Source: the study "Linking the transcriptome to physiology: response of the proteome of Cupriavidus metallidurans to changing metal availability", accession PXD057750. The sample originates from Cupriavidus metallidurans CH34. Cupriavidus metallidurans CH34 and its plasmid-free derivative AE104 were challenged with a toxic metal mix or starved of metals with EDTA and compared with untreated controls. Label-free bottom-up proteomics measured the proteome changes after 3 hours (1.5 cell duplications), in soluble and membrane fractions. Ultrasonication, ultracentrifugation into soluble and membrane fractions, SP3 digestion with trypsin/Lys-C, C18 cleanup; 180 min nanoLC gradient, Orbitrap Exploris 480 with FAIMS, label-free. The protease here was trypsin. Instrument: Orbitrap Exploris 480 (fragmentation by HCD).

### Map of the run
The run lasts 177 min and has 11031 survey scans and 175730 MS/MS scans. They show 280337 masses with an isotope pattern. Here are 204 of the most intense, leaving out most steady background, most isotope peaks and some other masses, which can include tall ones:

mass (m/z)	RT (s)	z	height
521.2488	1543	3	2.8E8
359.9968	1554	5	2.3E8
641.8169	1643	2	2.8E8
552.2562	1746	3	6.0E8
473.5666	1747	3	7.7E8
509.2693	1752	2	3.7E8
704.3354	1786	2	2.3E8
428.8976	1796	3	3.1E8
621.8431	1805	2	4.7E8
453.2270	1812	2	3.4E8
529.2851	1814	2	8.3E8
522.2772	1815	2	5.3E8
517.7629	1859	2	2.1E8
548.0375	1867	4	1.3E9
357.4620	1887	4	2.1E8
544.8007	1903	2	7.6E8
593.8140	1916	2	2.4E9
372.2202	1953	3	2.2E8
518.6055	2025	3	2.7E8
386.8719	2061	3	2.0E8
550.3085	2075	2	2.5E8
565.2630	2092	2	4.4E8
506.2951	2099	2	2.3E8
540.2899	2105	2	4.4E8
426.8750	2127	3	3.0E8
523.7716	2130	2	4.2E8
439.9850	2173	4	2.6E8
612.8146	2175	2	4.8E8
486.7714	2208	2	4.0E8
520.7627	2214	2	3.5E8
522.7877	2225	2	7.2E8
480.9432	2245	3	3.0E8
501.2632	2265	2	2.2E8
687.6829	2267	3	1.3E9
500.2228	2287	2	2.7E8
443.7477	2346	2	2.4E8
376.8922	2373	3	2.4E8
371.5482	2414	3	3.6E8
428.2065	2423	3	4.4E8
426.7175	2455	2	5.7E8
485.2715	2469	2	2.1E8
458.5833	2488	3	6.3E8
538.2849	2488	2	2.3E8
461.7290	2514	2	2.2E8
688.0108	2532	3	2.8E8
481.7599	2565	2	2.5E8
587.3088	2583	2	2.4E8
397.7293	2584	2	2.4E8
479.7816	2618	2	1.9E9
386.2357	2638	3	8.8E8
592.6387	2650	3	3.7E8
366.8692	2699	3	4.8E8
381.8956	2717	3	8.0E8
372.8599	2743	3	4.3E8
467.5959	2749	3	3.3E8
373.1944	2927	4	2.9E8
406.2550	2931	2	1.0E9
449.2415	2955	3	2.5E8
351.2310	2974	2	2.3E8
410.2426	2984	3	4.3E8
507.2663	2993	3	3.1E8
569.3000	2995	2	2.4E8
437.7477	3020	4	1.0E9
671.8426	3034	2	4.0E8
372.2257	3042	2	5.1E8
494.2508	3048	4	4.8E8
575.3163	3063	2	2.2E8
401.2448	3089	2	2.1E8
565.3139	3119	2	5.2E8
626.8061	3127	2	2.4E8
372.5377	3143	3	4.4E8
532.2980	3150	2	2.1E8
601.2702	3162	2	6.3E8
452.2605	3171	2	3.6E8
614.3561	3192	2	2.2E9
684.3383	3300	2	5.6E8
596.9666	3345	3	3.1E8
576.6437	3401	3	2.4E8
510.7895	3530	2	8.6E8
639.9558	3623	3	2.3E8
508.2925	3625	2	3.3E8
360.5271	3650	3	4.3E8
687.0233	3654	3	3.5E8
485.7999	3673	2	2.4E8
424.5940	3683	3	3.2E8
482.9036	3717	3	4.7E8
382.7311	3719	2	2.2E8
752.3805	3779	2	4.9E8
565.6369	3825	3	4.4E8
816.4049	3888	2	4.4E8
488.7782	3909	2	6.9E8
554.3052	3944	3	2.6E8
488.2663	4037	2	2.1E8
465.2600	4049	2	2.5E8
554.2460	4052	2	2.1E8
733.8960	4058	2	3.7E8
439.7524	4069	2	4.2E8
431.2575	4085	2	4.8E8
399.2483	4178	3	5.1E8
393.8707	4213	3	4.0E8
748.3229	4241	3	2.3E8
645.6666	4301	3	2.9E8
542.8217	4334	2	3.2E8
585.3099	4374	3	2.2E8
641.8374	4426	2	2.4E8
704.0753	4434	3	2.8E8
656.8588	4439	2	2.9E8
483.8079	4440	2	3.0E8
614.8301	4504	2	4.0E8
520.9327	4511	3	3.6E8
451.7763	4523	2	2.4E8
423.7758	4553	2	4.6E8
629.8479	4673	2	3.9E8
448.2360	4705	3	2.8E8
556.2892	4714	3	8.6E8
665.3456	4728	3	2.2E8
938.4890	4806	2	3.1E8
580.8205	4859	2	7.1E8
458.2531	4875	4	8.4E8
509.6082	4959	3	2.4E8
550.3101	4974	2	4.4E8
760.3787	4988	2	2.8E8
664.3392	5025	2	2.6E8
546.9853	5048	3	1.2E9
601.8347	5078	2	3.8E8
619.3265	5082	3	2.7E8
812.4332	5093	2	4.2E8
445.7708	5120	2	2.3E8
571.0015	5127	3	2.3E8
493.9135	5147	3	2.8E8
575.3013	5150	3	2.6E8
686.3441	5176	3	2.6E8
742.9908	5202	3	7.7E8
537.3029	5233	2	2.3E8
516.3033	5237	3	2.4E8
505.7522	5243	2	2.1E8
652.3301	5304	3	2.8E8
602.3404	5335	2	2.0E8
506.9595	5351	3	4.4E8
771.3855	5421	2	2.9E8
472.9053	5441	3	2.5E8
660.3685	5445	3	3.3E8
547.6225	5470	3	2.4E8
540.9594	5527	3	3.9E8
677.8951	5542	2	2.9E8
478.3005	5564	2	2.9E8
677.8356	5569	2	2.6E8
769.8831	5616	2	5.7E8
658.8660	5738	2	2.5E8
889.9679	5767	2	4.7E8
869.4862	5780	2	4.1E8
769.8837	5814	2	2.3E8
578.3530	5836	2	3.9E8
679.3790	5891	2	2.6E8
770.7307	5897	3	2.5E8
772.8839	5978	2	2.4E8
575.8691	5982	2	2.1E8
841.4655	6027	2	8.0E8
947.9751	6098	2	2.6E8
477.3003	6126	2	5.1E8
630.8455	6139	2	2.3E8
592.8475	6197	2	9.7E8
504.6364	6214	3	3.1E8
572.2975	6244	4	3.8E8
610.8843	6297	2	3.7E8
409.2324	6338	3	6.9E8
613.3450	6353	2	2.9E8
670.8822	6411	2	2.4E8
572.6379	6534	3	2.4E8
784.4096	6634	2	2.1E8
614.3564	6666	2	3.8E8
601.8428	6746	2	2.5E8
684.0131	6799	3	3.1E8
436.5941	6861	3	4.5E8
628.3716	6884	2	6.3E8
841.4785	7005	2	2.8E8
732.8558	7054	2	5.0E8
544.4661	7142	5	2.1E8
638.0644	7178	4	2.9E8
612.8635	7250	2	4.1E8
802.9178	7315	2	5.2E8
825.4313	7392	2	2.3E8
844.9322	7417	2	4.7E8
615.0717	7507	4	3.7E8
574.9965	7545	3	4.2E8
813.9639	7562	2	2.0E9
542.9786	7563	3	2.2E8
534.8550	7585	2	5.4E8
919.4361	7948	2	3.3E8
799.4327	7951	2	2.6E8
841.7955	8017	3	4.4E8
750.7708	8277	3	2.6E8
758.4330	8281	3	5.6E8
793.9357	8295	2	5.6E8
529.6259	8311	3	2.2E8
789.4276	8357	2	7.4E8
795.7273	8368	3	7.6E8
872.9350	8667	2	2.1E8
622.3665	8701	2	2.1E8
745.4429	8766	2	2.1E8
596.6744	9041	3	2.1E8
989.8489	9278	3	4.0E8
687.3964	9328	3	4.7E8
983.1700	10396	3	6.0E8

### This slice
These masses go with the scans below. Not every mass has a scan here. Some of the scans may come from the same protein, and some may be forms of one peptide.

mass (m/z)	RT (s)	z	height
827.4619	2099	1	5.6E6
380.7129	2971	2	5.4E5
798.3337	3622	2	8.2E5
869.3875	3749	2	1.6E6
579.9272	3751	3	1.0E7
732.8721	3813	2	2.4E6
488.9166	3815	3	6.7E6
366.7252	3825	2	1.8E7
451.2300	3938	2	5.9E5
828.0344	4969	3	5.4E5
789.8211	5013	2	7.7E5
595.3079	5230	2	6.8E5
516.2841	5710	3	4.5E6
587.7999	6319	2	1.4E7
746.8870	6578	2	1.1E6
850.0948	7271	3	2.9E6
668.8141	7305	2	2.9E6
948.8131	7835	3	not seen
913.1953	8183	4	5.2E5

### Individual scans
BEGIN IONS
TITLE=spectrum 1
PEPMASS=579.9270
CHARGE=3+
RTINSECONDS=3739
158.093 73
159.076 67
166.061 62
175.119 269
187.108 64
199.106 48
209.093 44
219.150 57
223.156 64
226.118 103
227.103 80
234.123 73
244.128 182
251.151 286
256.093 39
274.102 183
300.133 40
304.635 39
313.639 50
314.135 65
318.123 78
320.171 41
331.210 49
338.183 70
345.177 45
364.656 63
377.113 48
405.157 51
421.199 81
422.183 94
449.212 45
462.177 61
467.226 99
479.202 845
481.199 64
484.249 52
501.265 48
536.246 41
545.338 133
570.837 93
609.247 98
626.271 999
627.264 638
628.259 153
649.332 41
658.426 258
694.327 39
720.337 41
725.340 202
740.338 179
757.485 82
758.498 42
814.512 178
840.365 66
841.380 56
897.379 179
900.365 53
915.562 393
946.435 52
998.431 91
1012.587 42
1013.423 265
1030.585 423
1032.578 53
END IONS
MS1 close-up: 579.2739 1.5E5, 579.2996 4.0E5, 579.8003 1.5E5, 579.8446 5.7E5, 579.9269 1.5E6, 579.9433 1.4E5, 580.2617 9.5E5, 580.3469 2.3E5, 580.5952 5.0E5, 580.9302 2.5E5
Peptide: LHSEC(cam)LTGDVFGSC(cam)R
Estimated confidence: 0.99
Not ruled out: none close
Peak identities: y1-17 158.09, internal TG 159.08, y1 175.12, a2 223.16, b2 251.15, internal TGD-18 256.09, internal TGD 274.10, y5-18^2+ 304.64, y5^2+ 313.64, b5^2+ 314.14, y2-17 318.12, b3-18 320.17, b3 338.18, internal SEC(cam) 377.11, y3-17 405.16, b7^2+ 421.20, y3 422.18, b4-18 449.21, y4-17 462.18, b4 467.23, y4 479.20, b5-18 609.25, y5 626.27, b5 627.26, y6 725.34, b6 740.34, y7 840.37, b7 841.38, y8 897.38, y9 998.43, b9 1013.42

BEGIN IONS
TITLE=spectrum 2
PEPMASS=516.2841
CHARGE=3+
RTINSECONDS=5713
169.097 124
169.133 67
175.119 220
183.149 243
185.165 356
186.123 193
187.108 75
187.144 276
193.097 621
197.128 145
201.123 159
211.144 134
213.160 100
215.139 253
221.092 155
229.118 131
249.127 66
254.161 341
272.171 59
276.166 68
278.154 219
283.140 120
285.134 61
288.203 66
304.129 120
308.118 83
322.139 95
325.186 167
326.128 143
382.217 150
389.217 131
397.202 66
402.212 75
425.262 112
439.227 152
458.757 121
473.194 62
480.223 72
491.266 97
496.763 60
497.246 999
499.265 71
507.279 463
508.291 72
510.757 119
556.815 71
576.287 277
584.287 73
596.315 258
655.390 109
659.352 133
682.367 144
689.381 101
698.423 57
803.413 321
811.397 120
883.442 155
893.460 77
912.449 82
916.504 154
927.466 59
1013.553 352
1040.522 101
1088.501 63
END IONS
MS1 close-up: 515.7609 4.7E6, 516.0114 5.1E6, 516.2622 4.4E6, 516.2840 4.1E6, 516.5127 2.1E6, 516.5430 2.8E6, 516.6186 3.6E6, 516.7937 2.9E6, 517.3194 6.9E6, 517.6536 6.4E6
Peptide: GYTLVPLNLHYTR
Estimated confidence: 0.99
Not ruled out: none close
Peak identities: y1 175.12, a2 193.10, b2 221.09, y2 276.17, b3-18 304.13, b3 322.14, internal PLN 325.19, y6^2+ 402.21, y3 439.23, y7^2+ 458.76, y8^2+ 507.28, y9^2+ 556.82, y4 576.29, y6 803.41, y7 916.50, y8 1013.55
Probable second peptide in the scan: RPQDVVGMHFFSPANVMK [z=4] - b2 254.16, y2 278.15, b3 382.22, y4 491.27, b4 497.25, b5 596.32, y6 659.35, b8 883.44, y8 893.46, y9 1040.52

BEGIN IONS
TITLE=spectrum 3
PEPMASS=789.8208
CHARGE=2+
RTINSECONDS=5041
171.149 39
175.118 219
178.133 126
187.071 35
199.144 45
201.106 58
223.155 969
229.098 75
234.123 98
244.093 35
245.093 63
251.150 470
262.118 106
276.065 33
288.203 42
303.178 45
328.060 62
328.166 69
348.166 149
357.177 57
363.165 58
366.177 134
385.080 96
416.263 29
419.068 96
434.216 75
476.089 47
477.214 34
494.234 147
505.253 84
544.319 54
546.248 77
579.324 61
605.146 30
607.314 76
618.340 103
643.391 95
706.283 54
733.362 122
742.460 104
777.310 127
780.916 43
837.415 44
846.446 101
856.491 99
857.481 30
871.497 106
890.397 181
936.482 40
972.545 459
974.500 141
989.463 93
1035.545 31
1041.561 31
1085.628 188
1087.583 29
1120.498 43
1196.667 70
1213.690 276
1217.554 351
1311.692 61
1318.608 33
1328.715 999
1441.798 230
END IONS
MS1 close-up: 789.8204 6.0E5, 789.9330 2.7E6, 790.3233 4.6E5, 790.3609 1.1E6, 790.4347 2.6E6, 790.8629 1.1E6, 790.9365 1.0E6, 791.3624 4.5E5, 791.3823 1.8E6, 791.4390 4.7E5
Peptide: unknown

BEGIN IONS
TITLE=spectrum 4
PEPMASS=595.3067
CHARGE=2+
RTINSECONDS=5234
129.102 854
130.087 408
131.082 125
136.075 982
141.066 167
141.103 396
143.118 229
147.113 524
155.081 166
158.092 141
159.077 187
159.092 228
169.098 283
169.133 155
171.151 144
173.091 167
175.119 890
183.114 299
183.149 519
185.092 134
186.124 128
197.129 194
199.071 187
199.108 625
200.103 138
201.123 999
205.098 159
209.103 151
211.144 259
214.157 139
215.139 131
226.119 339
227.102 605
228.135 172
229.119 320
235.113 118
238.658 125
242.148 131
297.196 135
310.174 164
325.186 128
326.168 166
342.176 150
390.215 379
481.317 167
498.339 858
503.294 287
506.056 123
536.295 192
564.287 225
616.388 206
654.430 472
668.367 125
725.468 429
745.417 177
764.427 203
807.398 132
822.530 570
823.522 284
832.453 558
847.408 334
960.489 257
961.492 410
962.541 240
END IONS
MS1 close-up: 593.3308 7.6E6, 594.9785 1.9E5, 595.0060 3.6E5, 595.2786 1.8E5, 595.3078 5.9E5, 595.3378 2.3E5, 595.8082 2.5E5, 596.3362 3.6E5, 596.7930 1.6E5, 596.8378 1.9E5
Peptide: DLESELIGSAR
Estimated confidence: 0.99
Not ruled out: none close
Peak identities: y1-17 158.09, y1 175.12, a2 201.12, b2 229.12, y4 390.22, y5 503.29, y6 616.39, y7 745.42, y8 832.45, y9 961.49
Probable second peptide in the scan: LNAQHPDALPAGVPIIR [z=3] - b2 228.14, y4 498.34, b5 564.29, y6 654.43, y7 725.47, b8 847.41, b9 960.49

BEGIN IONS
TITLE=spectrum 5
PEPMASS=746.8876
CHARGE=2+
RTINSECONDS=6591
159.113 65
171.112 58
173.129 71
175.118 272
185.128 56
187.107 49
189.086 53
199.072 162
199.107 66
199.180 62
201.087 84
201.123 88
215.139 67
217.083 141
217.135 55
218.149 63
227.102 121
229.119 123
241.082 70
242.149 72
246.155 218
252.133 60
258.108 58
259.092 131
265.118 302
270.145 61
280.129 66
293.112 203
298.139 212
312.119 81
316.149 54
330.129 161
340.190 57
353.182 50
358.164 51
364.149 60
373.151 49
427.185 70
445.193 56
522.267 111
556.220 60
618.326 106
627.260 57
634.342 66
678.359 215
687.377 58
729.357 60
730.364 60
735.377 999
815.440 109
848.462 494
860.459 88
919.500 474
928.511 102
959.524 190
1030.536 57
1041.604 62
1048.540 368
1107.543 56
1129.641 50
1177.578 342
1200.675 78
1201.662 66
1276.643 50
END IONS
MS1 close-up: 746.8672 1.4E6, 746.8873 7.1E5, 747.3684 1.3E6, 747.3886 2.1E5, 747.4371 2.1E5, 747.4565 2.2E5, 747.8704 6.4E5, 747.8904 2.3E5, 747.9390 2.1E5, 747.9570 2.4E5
Peptide: YEAGIVLEGWEVK
Estimated confidence: 0.90
Not ruled out: none close
Peak identities: a2 265.12, b2 293.11, b3 364.15, y5 618.33, y6-18 729.36, y7 860.46, y8 959.52, y10 1129.64, y11 1200.68
Probable second peptide in the scan: ESVEEALGGVFEAR [z=2] - y1 175.12, b2 217.08, y2 246.16, b3 316.15, b4 445.19, y4 522.27, y6 678.36, y7 735.38, y8 848.46, y9 919.50, y10 1048.54

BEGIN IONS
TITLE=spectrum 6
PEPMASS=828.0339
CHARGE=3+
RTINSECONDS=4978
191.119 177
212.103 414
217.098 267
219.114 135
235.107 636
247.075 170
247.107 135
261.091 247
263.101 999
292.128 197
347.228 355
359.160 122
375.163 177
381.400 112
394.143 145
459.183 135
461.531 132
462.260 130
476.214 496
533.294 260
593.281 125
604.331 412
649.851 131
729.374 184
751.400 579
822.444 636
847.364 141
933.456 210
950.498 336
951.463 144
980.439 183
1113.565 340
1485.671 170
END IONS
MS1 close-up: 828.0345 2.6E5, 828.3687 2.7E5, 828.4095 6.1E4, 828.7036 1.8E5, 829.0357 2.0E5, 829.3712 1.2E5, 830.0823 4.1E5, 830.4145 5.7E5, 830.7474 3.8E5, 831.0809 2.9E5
Peptide: no peptide assigned

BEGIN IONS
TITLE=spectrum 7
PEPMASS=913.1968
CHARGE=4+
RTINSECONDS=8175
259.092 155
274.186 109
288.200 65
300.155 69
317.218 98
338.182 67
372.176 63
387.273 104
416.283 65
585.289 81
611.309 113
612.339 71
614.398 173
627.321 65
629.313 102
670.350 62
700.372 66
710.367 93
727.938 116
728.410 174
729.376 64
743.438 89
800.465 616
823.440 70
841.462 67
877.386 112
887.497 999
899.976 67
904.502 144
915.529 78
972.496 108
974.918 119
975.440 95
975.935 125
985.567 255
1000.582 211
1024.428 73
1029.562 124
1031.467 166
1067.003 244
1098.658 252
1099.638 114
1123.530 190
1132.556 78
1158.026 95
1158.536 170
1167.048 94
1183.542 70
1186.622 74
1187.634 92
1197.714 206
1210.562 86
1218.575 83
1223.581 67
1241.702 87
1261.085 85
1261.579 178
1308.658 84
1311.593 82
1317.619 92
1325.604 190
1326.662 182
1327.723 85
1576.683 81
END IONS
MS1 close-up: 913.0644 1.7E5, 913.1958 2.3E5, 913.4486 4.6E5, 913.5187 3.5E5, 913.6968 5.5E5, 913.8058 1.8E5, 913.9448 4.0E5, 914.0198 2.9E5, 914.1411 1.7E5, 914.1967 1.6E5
Peptide: YGEFTAHAFQGVDTGTEHLALSMGEISGENLLVR
Estimated confidence: 0.90
Not ruled out: none close
Peak identities: y2 274.19, internal GEI 300.16, y3 387.27, y5 614.40, y6 743.44, y7 800.47, b8 877.39, y8 887.50, b18^2+ 974.92, y9 1000.58, b19^2+ 1031.47, b20^2+ 1067.00, b21^2+ 1123.53, b22-18^2+ 1158.03, b22-17^2+ 1158.54, b22^2+ 1167.05, b23-18^2+ 1223.58, b24^2+ 1261.09, b24^2+ M+1 1261.58, b25^2+ 1325.60

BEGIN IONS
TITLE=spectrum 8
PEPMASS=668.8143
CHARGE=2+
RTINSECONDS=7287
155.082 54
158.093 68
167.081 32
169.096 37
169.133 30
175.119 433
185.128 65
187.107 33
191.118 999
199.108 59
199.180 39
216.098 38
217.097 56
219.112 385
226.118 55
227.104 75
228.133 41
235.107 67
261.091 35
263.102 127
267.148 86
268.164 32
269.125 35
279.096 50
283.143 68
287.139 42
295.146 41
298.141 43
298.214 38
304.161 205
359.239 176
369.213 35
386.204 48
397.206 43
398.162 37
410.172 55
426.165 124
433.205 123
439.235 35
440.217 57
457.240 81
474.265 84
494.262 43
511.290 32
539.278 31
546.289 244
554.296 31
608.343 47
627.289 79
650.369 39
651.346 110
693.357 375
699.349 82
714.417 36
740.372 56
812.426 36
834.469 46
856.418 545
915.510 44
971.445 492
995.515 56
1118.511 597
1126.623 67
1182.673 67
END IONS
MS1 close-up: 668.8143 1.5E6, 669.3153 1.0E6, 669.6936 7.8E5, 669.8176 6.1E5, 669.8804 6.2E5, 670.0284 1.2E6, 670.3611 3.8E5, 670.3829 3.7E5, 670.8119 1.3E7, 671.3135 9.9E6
Peptide: AFFDYFIEER
Estimated confidence: 0.99
Not ruled out: none close
Peak identities: y1-17 158.09, y1 175.12, a2 191.12, b2 219.11, internal FD-28 235.11, internal FD 263.10, internal FF-28 267.15, internal DY 279.10, y2-17 287.14, internal FF 295.15, y2 304.16, internal FFD 410.17, internal FDY 426.17, y3 433.21, y4 546.29, y5 693.36, y6 856.42, y7 971.45, y8 1118.51

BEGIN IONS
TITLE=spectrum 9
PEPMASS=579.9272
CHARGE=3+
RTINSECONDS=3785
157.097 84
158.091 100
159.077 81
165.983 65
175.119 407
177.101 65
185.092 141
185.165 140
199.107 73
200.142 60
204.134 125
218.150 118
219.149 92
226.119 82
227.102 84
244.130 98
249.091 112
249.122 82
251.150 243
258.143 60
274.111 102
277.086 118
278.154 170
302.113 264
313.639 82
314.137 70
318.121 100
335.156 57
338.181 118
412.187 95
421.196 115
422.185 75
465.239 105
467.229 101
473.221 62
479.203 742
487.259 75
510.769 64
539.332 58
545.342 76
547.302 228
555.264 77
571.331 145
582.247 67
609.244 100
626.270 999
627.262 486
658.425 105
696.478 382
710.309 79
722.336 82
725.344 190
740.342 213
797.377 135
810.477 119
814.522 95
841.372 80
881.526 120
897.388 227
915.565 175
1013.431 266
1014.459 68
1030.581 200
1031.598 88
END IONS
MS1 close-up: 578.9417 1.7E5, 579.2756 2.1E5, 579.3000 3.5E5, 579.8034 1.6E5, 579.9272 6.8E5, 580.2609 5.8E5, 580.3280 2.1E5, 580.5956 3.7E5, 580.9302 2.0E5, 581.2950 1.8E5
The same precursor as scan 1. Recurring here: scan 1's b9, y1, y3, y4, y5, y5^2+, y6 and y8.
Peptide: LHSEC(cam)LTGDVFGSC(cam)R
Estimated confidence: 0.99
Not ruled out: none close
Peak identities: y1-17 158.09, internal TG 159.08, y1 175.12, b2 251.15, y5^2+ 313.64, b5^2+ 314.14, y2-17 318.12, y2 335.16, b3 338.18, b7-18^2+ 412.19, b7^2+ 421.20, y3 422.19, b4 467.23, y4 479.20, b5-18 609.24, y5 626.27, b5 627.26, b6-18 722.34, y6 725.34, b6 740.34, b7 841.37, y8 897.39, b9 1013.43

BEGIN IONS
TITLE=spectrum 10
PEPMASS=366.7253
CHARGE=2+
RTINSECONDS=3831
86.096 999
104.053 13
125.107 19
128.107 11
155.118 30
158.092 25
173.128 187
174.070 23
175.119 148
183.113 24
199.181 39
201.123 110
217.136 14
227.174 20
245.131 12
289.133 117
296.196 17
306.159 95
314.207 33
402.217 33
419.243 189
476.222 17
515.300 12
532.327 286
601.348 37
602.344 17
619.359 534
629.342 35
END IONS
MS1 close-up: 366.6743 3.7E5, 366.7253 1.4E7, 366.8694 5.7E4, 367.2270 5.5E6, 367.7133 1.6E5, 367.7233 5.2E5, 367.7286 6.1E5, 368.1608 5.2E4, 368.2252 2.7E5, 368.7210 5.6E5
Peptide: no reliable match

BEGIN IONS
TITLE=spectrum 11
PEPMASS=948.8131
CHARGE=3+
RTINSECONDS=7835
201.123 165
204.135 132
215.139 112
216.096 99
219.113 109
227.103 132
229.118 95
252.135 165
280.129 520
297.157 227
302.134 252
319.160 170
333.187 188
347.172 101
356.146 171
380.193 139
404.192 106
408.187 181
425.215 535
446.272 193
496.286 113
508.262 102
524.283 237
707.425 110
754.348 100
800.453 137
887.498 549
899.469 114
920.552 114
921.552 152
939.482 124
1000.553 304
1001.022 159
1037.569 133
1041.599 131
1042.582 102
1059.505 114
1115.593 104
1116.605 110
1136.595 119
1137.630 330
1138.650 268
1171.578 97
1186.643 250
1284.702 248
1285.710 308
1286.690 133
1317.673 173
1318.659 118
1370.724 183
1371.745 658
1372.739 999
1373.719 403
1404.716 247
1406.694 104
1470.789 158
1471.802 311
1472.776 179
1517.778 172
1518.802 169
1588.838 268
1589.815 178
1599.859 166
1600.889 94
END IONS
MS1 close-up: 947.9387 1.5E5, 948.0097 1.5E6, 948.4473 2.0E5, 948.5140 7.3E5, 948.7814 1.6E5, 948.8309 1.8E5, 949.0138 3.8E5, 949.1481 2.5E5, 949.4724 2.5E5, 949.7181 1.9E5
Peptide: AFQGVDTGTEHLALSMGEISGENLLVR
Estimated confidence: 0.90
Not ruled out: none close
Peak identities: b2 219.11, b3 347.17, b4 404.19, y7 800.45, y8 887.50, y22^2+ 1171.58, y11 1186.64, y12 1317.67, y13 1404.72, y14 1517.78, y15 1588.84

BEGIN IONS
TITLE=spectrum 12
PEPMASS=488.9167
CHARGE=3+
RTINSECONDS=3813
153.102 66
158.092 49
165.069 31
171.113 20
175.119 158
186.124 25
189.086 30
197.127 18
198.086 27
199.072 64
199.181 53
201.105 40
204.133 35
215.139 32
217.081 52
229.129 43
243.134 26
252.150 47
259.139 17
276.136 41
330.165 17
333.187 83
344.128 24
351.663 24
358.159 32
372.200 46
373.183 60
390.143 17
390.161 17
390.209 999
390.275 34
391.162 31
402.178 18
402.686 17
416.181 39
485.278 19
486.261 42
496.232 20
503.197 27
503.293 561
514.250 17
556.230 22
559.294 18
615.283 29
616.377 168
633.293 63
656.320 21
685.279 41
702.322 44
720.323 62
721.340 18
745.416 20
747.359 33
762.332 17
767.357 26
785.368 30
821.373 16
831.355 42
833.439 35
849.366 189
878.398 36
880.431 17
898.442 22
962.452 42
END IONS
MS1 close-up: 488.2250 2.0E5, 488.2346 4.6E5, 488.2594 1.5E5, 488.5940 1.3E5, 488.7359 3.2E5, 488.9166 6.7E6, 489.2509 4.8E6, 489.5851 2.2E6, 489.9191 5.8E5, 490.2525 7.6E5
Against scan 4, this peptide measures about 275.13 Da heavier. Recurring here: scan 4's y1, y4, y5, y6 and y7.
Peptide: M(ox)KDLESELIGSAR
Estimated confidence: 0.99
Not ruled out: none close
Peak identities: y1-17 158.09, internal IG 171.11, y1 175.12, internal ES-28 189.09, internal ES-18 199.07, internal LE-28 215.14, internal ES 217.08, y2-17 229.13, internal LE 243.13, y5^2+ 252.15, b2 276.14, internal LES 330.17, y3 333.19, b6-18^2+ 351.66, internal DLE 358.16, y4-18 372.20, y4-17 373.18, y4 390.21, b3 391.16, b7-18^2+ 416.18, y5-18 485.28, y5-17 486.26, y5 503.29, b5-18 615.28, y6 616.38, b5 633.29, b6-64 656.32, b6 720.32, y7 745.42, b7-64 785.37, a7 821.37, b7-18 831.36, b7 849.37, b8 962.45

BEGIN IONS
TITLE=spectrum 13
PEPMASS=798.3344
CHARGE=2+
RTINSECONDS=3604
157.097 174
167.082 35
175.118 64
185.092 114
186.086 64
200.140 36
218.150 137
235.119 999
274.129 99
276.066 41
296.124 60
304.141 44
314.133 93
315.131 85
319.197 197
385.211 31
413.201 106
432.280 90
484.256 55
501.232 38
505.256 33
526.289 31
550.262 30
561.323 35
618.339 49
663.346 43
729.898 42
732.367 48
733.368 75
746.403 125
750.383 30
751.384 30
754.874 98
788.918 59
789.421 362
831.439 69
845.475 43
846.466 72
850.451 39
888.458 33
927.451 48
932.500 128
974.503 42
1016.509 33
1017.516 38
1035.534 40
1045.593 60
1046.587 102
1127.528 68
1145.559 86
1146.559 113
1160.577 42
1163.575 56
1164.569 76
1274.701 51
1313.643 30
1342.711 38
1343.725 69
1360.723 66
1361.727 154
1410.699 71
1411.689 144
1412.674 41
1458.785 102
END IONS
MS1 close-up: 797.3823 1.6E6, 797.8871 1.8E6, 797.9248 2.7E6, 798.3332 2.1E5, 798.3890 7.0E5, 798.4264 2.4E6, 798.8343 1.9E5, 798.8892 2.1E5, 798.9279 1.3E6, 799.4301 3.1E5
Peptide: C(cam)DC(cam)GEQLDLAMQR
Estimated confidence: 0.90
Not ruled out: none close
Peak identities: y1 175.12, b2 276.07, y4 505.26, y5 618.34, y6 733.37, y8 974.50, y10 1160.58

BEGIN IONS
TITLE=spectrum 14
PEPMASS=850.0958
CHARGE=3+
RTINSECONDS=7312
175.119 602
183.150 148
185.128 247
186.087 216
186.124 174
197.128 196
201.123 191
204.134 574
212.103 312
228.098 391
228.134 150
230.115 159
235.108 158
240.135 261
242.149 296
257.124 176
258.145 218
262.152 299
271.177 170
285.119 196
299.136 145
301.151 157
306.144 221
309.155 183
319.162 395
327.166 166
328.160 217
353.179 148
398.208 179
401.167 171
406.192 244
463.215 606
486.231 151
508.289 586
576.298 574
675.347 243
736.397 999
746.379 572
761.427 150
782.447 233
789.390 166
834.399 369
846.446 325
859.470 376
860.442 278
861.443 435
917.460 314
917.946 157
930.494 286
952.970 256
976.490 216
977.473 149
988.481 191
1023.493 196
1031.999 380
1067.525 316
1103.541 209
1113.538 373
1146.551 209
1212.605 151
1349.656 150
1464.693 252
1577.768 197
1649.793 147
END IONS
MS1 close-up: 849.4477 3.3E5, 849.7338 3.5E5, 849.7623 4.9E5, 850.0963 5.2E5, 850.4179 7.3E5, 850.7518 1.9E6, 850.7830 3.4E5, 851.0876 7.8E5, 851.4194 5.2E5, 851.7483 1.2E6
Peptide: AYALQDGGLDTVDANLALGQAIDSR picked at isotope +1
Estimated confidence: 0.90
Not ruled out: none close
Peak identities: y1 175.12, b2 235.11, y2 262.15, b3 306.14, y7 746.38, y8 859.47, y9 930.49

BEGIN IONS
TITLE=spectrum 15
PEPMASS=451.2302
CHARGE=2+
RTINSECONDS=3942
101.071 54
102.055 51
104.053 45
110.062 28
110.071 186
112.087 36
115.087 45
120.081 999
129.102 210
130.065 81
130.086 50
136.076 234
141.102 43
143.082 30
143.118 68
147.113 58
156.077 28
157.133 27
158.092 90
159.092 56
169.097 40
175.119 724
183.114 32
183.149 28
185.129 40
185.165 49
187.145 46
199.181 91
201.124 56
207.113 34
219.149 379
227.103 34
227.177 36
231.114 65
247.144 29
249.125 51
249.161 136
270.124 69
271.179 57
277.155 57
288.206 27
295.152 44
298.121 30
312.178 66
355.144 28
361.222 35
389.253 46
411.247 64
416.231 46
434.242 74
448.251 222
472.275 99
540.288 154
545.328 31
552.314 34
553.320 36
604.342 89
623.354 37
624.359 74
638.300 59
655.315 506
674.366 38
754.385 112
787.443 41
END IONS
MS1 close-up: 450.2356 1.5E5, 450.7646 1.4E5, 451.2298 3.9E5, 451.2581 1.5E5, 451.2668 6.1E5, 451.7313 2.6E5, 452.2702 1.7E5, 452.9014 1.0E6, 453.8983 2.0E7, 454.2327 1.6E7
Peptide: (pyro)-QWGVSSVR
Estimated confidence: 0.60
Not ruled out: none close
Peak identities: imm Q 101.07, imm R-17 112.09, y1-17 158.09, imm W 159.09, y1 175.12, a2 270.12, b2 298.12, b3 355.14, y3 361.22, y4 448.25, y6 604.34

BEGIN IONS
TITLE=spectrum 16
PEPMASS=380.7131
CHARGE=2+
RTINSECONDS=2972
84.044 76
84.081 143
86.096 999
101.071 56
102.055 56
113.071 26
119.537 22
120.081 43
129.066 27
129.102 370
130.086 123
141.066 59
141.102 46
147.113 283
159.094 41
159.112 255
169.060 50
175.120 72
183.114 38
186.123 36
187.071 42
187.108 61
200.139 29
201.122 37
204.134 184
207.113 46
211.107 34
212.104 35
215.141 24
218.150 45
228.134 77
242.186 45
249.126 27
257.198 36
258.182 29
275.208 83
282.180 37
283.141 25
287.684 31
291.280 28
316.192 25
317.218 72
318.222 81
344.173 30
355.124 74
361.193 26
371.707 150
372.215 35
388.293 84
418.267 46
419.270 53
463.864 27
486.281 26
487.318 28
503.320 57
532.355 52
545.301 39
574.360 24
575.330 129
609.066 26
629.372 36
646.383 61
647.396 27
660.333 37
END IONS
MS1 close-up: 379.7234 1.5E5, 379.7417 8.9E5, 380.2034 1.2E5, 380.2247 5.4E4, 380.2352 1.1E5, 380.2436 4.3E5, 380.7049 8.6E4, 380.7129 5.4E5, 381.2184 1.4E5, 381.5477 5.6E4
Peptide: DAAVSLGK
Estimated confidence: 0.70
Not ruled out: none close
Peak identities: imm K-17 84.08, imm L/I 86.10, y1-18 129.10, y1-17 130.09, y1 147.11, b2-18 169.06, internal SL-18 183.11, y2-18 186.12, b2 187.07, y2-17 187.11, internal SL 201.12, y2 204.13, y6^2+ 287.68, y3 317.22, precursor-18^2+ 371.71, y5 503.32, y6 574.36

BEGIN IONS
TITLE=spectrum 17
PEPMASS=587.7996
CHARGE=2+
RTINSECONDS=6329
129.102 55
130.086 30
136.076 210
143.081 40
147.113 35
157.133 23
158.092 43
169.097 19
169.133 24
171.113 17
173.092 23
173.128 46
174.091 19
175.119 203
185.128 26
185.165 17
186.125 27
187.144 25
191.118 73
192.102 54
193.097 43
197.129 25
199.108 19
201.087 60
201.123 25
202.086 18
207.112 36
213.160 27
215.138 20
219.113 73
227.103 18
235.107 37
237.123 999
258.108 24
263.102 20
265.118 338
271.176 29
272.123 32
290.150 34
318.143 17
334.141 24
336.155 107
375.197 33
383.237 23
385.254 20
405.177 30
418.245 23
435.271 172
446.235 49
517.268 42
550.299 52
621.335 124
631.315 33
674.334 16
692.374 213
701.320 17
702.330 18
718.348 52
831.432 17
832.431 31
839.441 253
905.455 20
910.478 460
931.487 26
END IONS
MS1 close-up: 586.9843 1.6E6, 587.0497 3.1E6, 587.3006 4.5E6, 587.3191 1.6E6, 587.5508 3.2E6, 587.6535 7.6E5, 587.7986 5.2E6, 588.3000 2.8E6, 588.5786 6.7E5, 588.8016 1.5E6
Peptide: TYAFAADFLR
Estimated confidence: 0.99
Not ruled out: none close
Peak identities: imm Y 136.08, internal AA 143.08, y1-17 158.09, y1 175.12, internal AF-28 191.12, internal YA-28 207.11, internal AF 219.11, internal YA 235.11, a2 237.12, internal AAD 258.11, internal DF 263.10, b2 265.12, y2-17 271.18, internal AFA 290.15, b3-18 318.14, internal ADF 334.14, b3 336.16, internal FAAD 405.18, y3-17 418.25, y3 435.27, y4 550.30, y5 621.34, y6 692.37, y7 839.44, y8 910.48

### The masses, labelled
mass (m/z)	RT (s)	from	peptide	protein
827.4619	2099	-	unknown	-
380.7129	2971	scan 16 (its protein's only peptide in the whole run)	DAAVSLGK (uncertain)	ypeA, if the peptide is right (rests on one peptide)
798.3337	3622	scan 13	C(cam)DC(cam)GEQLDLAMQR	ribA
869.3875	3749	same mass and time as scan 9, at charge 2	LHSEC(cam)LTGDVFGSC(cam)R	ribA
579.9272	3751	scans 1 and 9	LHSEC(cam)LTGDVFGSC(cam)R	ribA
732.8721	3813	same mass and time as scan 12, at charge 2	M(ox)KDLESELIGSAR	ribA
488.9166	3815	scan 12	M(ox)KDLESELIGSAR	ribA
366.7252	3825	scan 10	unknown	-
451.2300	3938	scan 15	(pyro)-QWGVSSVR (uncertain)	ribA, if the peptide is right
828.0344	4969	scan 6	unknown	-
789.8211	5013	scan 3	unknown	-
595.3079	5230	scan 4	DLESELIGSAR	ribA
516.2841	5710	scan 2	GYTLVPLNLHYTR	smpB
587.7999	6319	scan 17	TYAFAADFLR	ribA
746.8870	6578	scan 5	YEAGIVLEGWEVK	smpB
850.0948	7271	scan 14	AYALQDGGLDTVDANLALGQAIDSR picked at isotope +1	ribA
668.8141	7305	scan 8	AFFDYFIEER	smpB
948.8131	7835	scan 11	AFQGVDTGTEHLALSMGEISGENLLVR	ribA
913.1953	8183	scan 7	YGEFTAHAFQGVDTGTEHLALSMGEISGENLLVR	ribA

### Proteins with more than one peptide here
- Scans 1, 4, 7, 9, 11, 12, 13, 14 and 17: 8 peptides of GTP cyclohydrolase-2 (ribA, Q1LRZ6). These scans cover residues 1-13, 18-79 and 107-141 of its 198 residues. Scan 15 may belong here too.
- Scans 2, 5 and 8: 3 peptides of SsrA-binding protein (smpB, Q1LND7). These scans cover residues 9-31 and 97-109 of its 150 residues.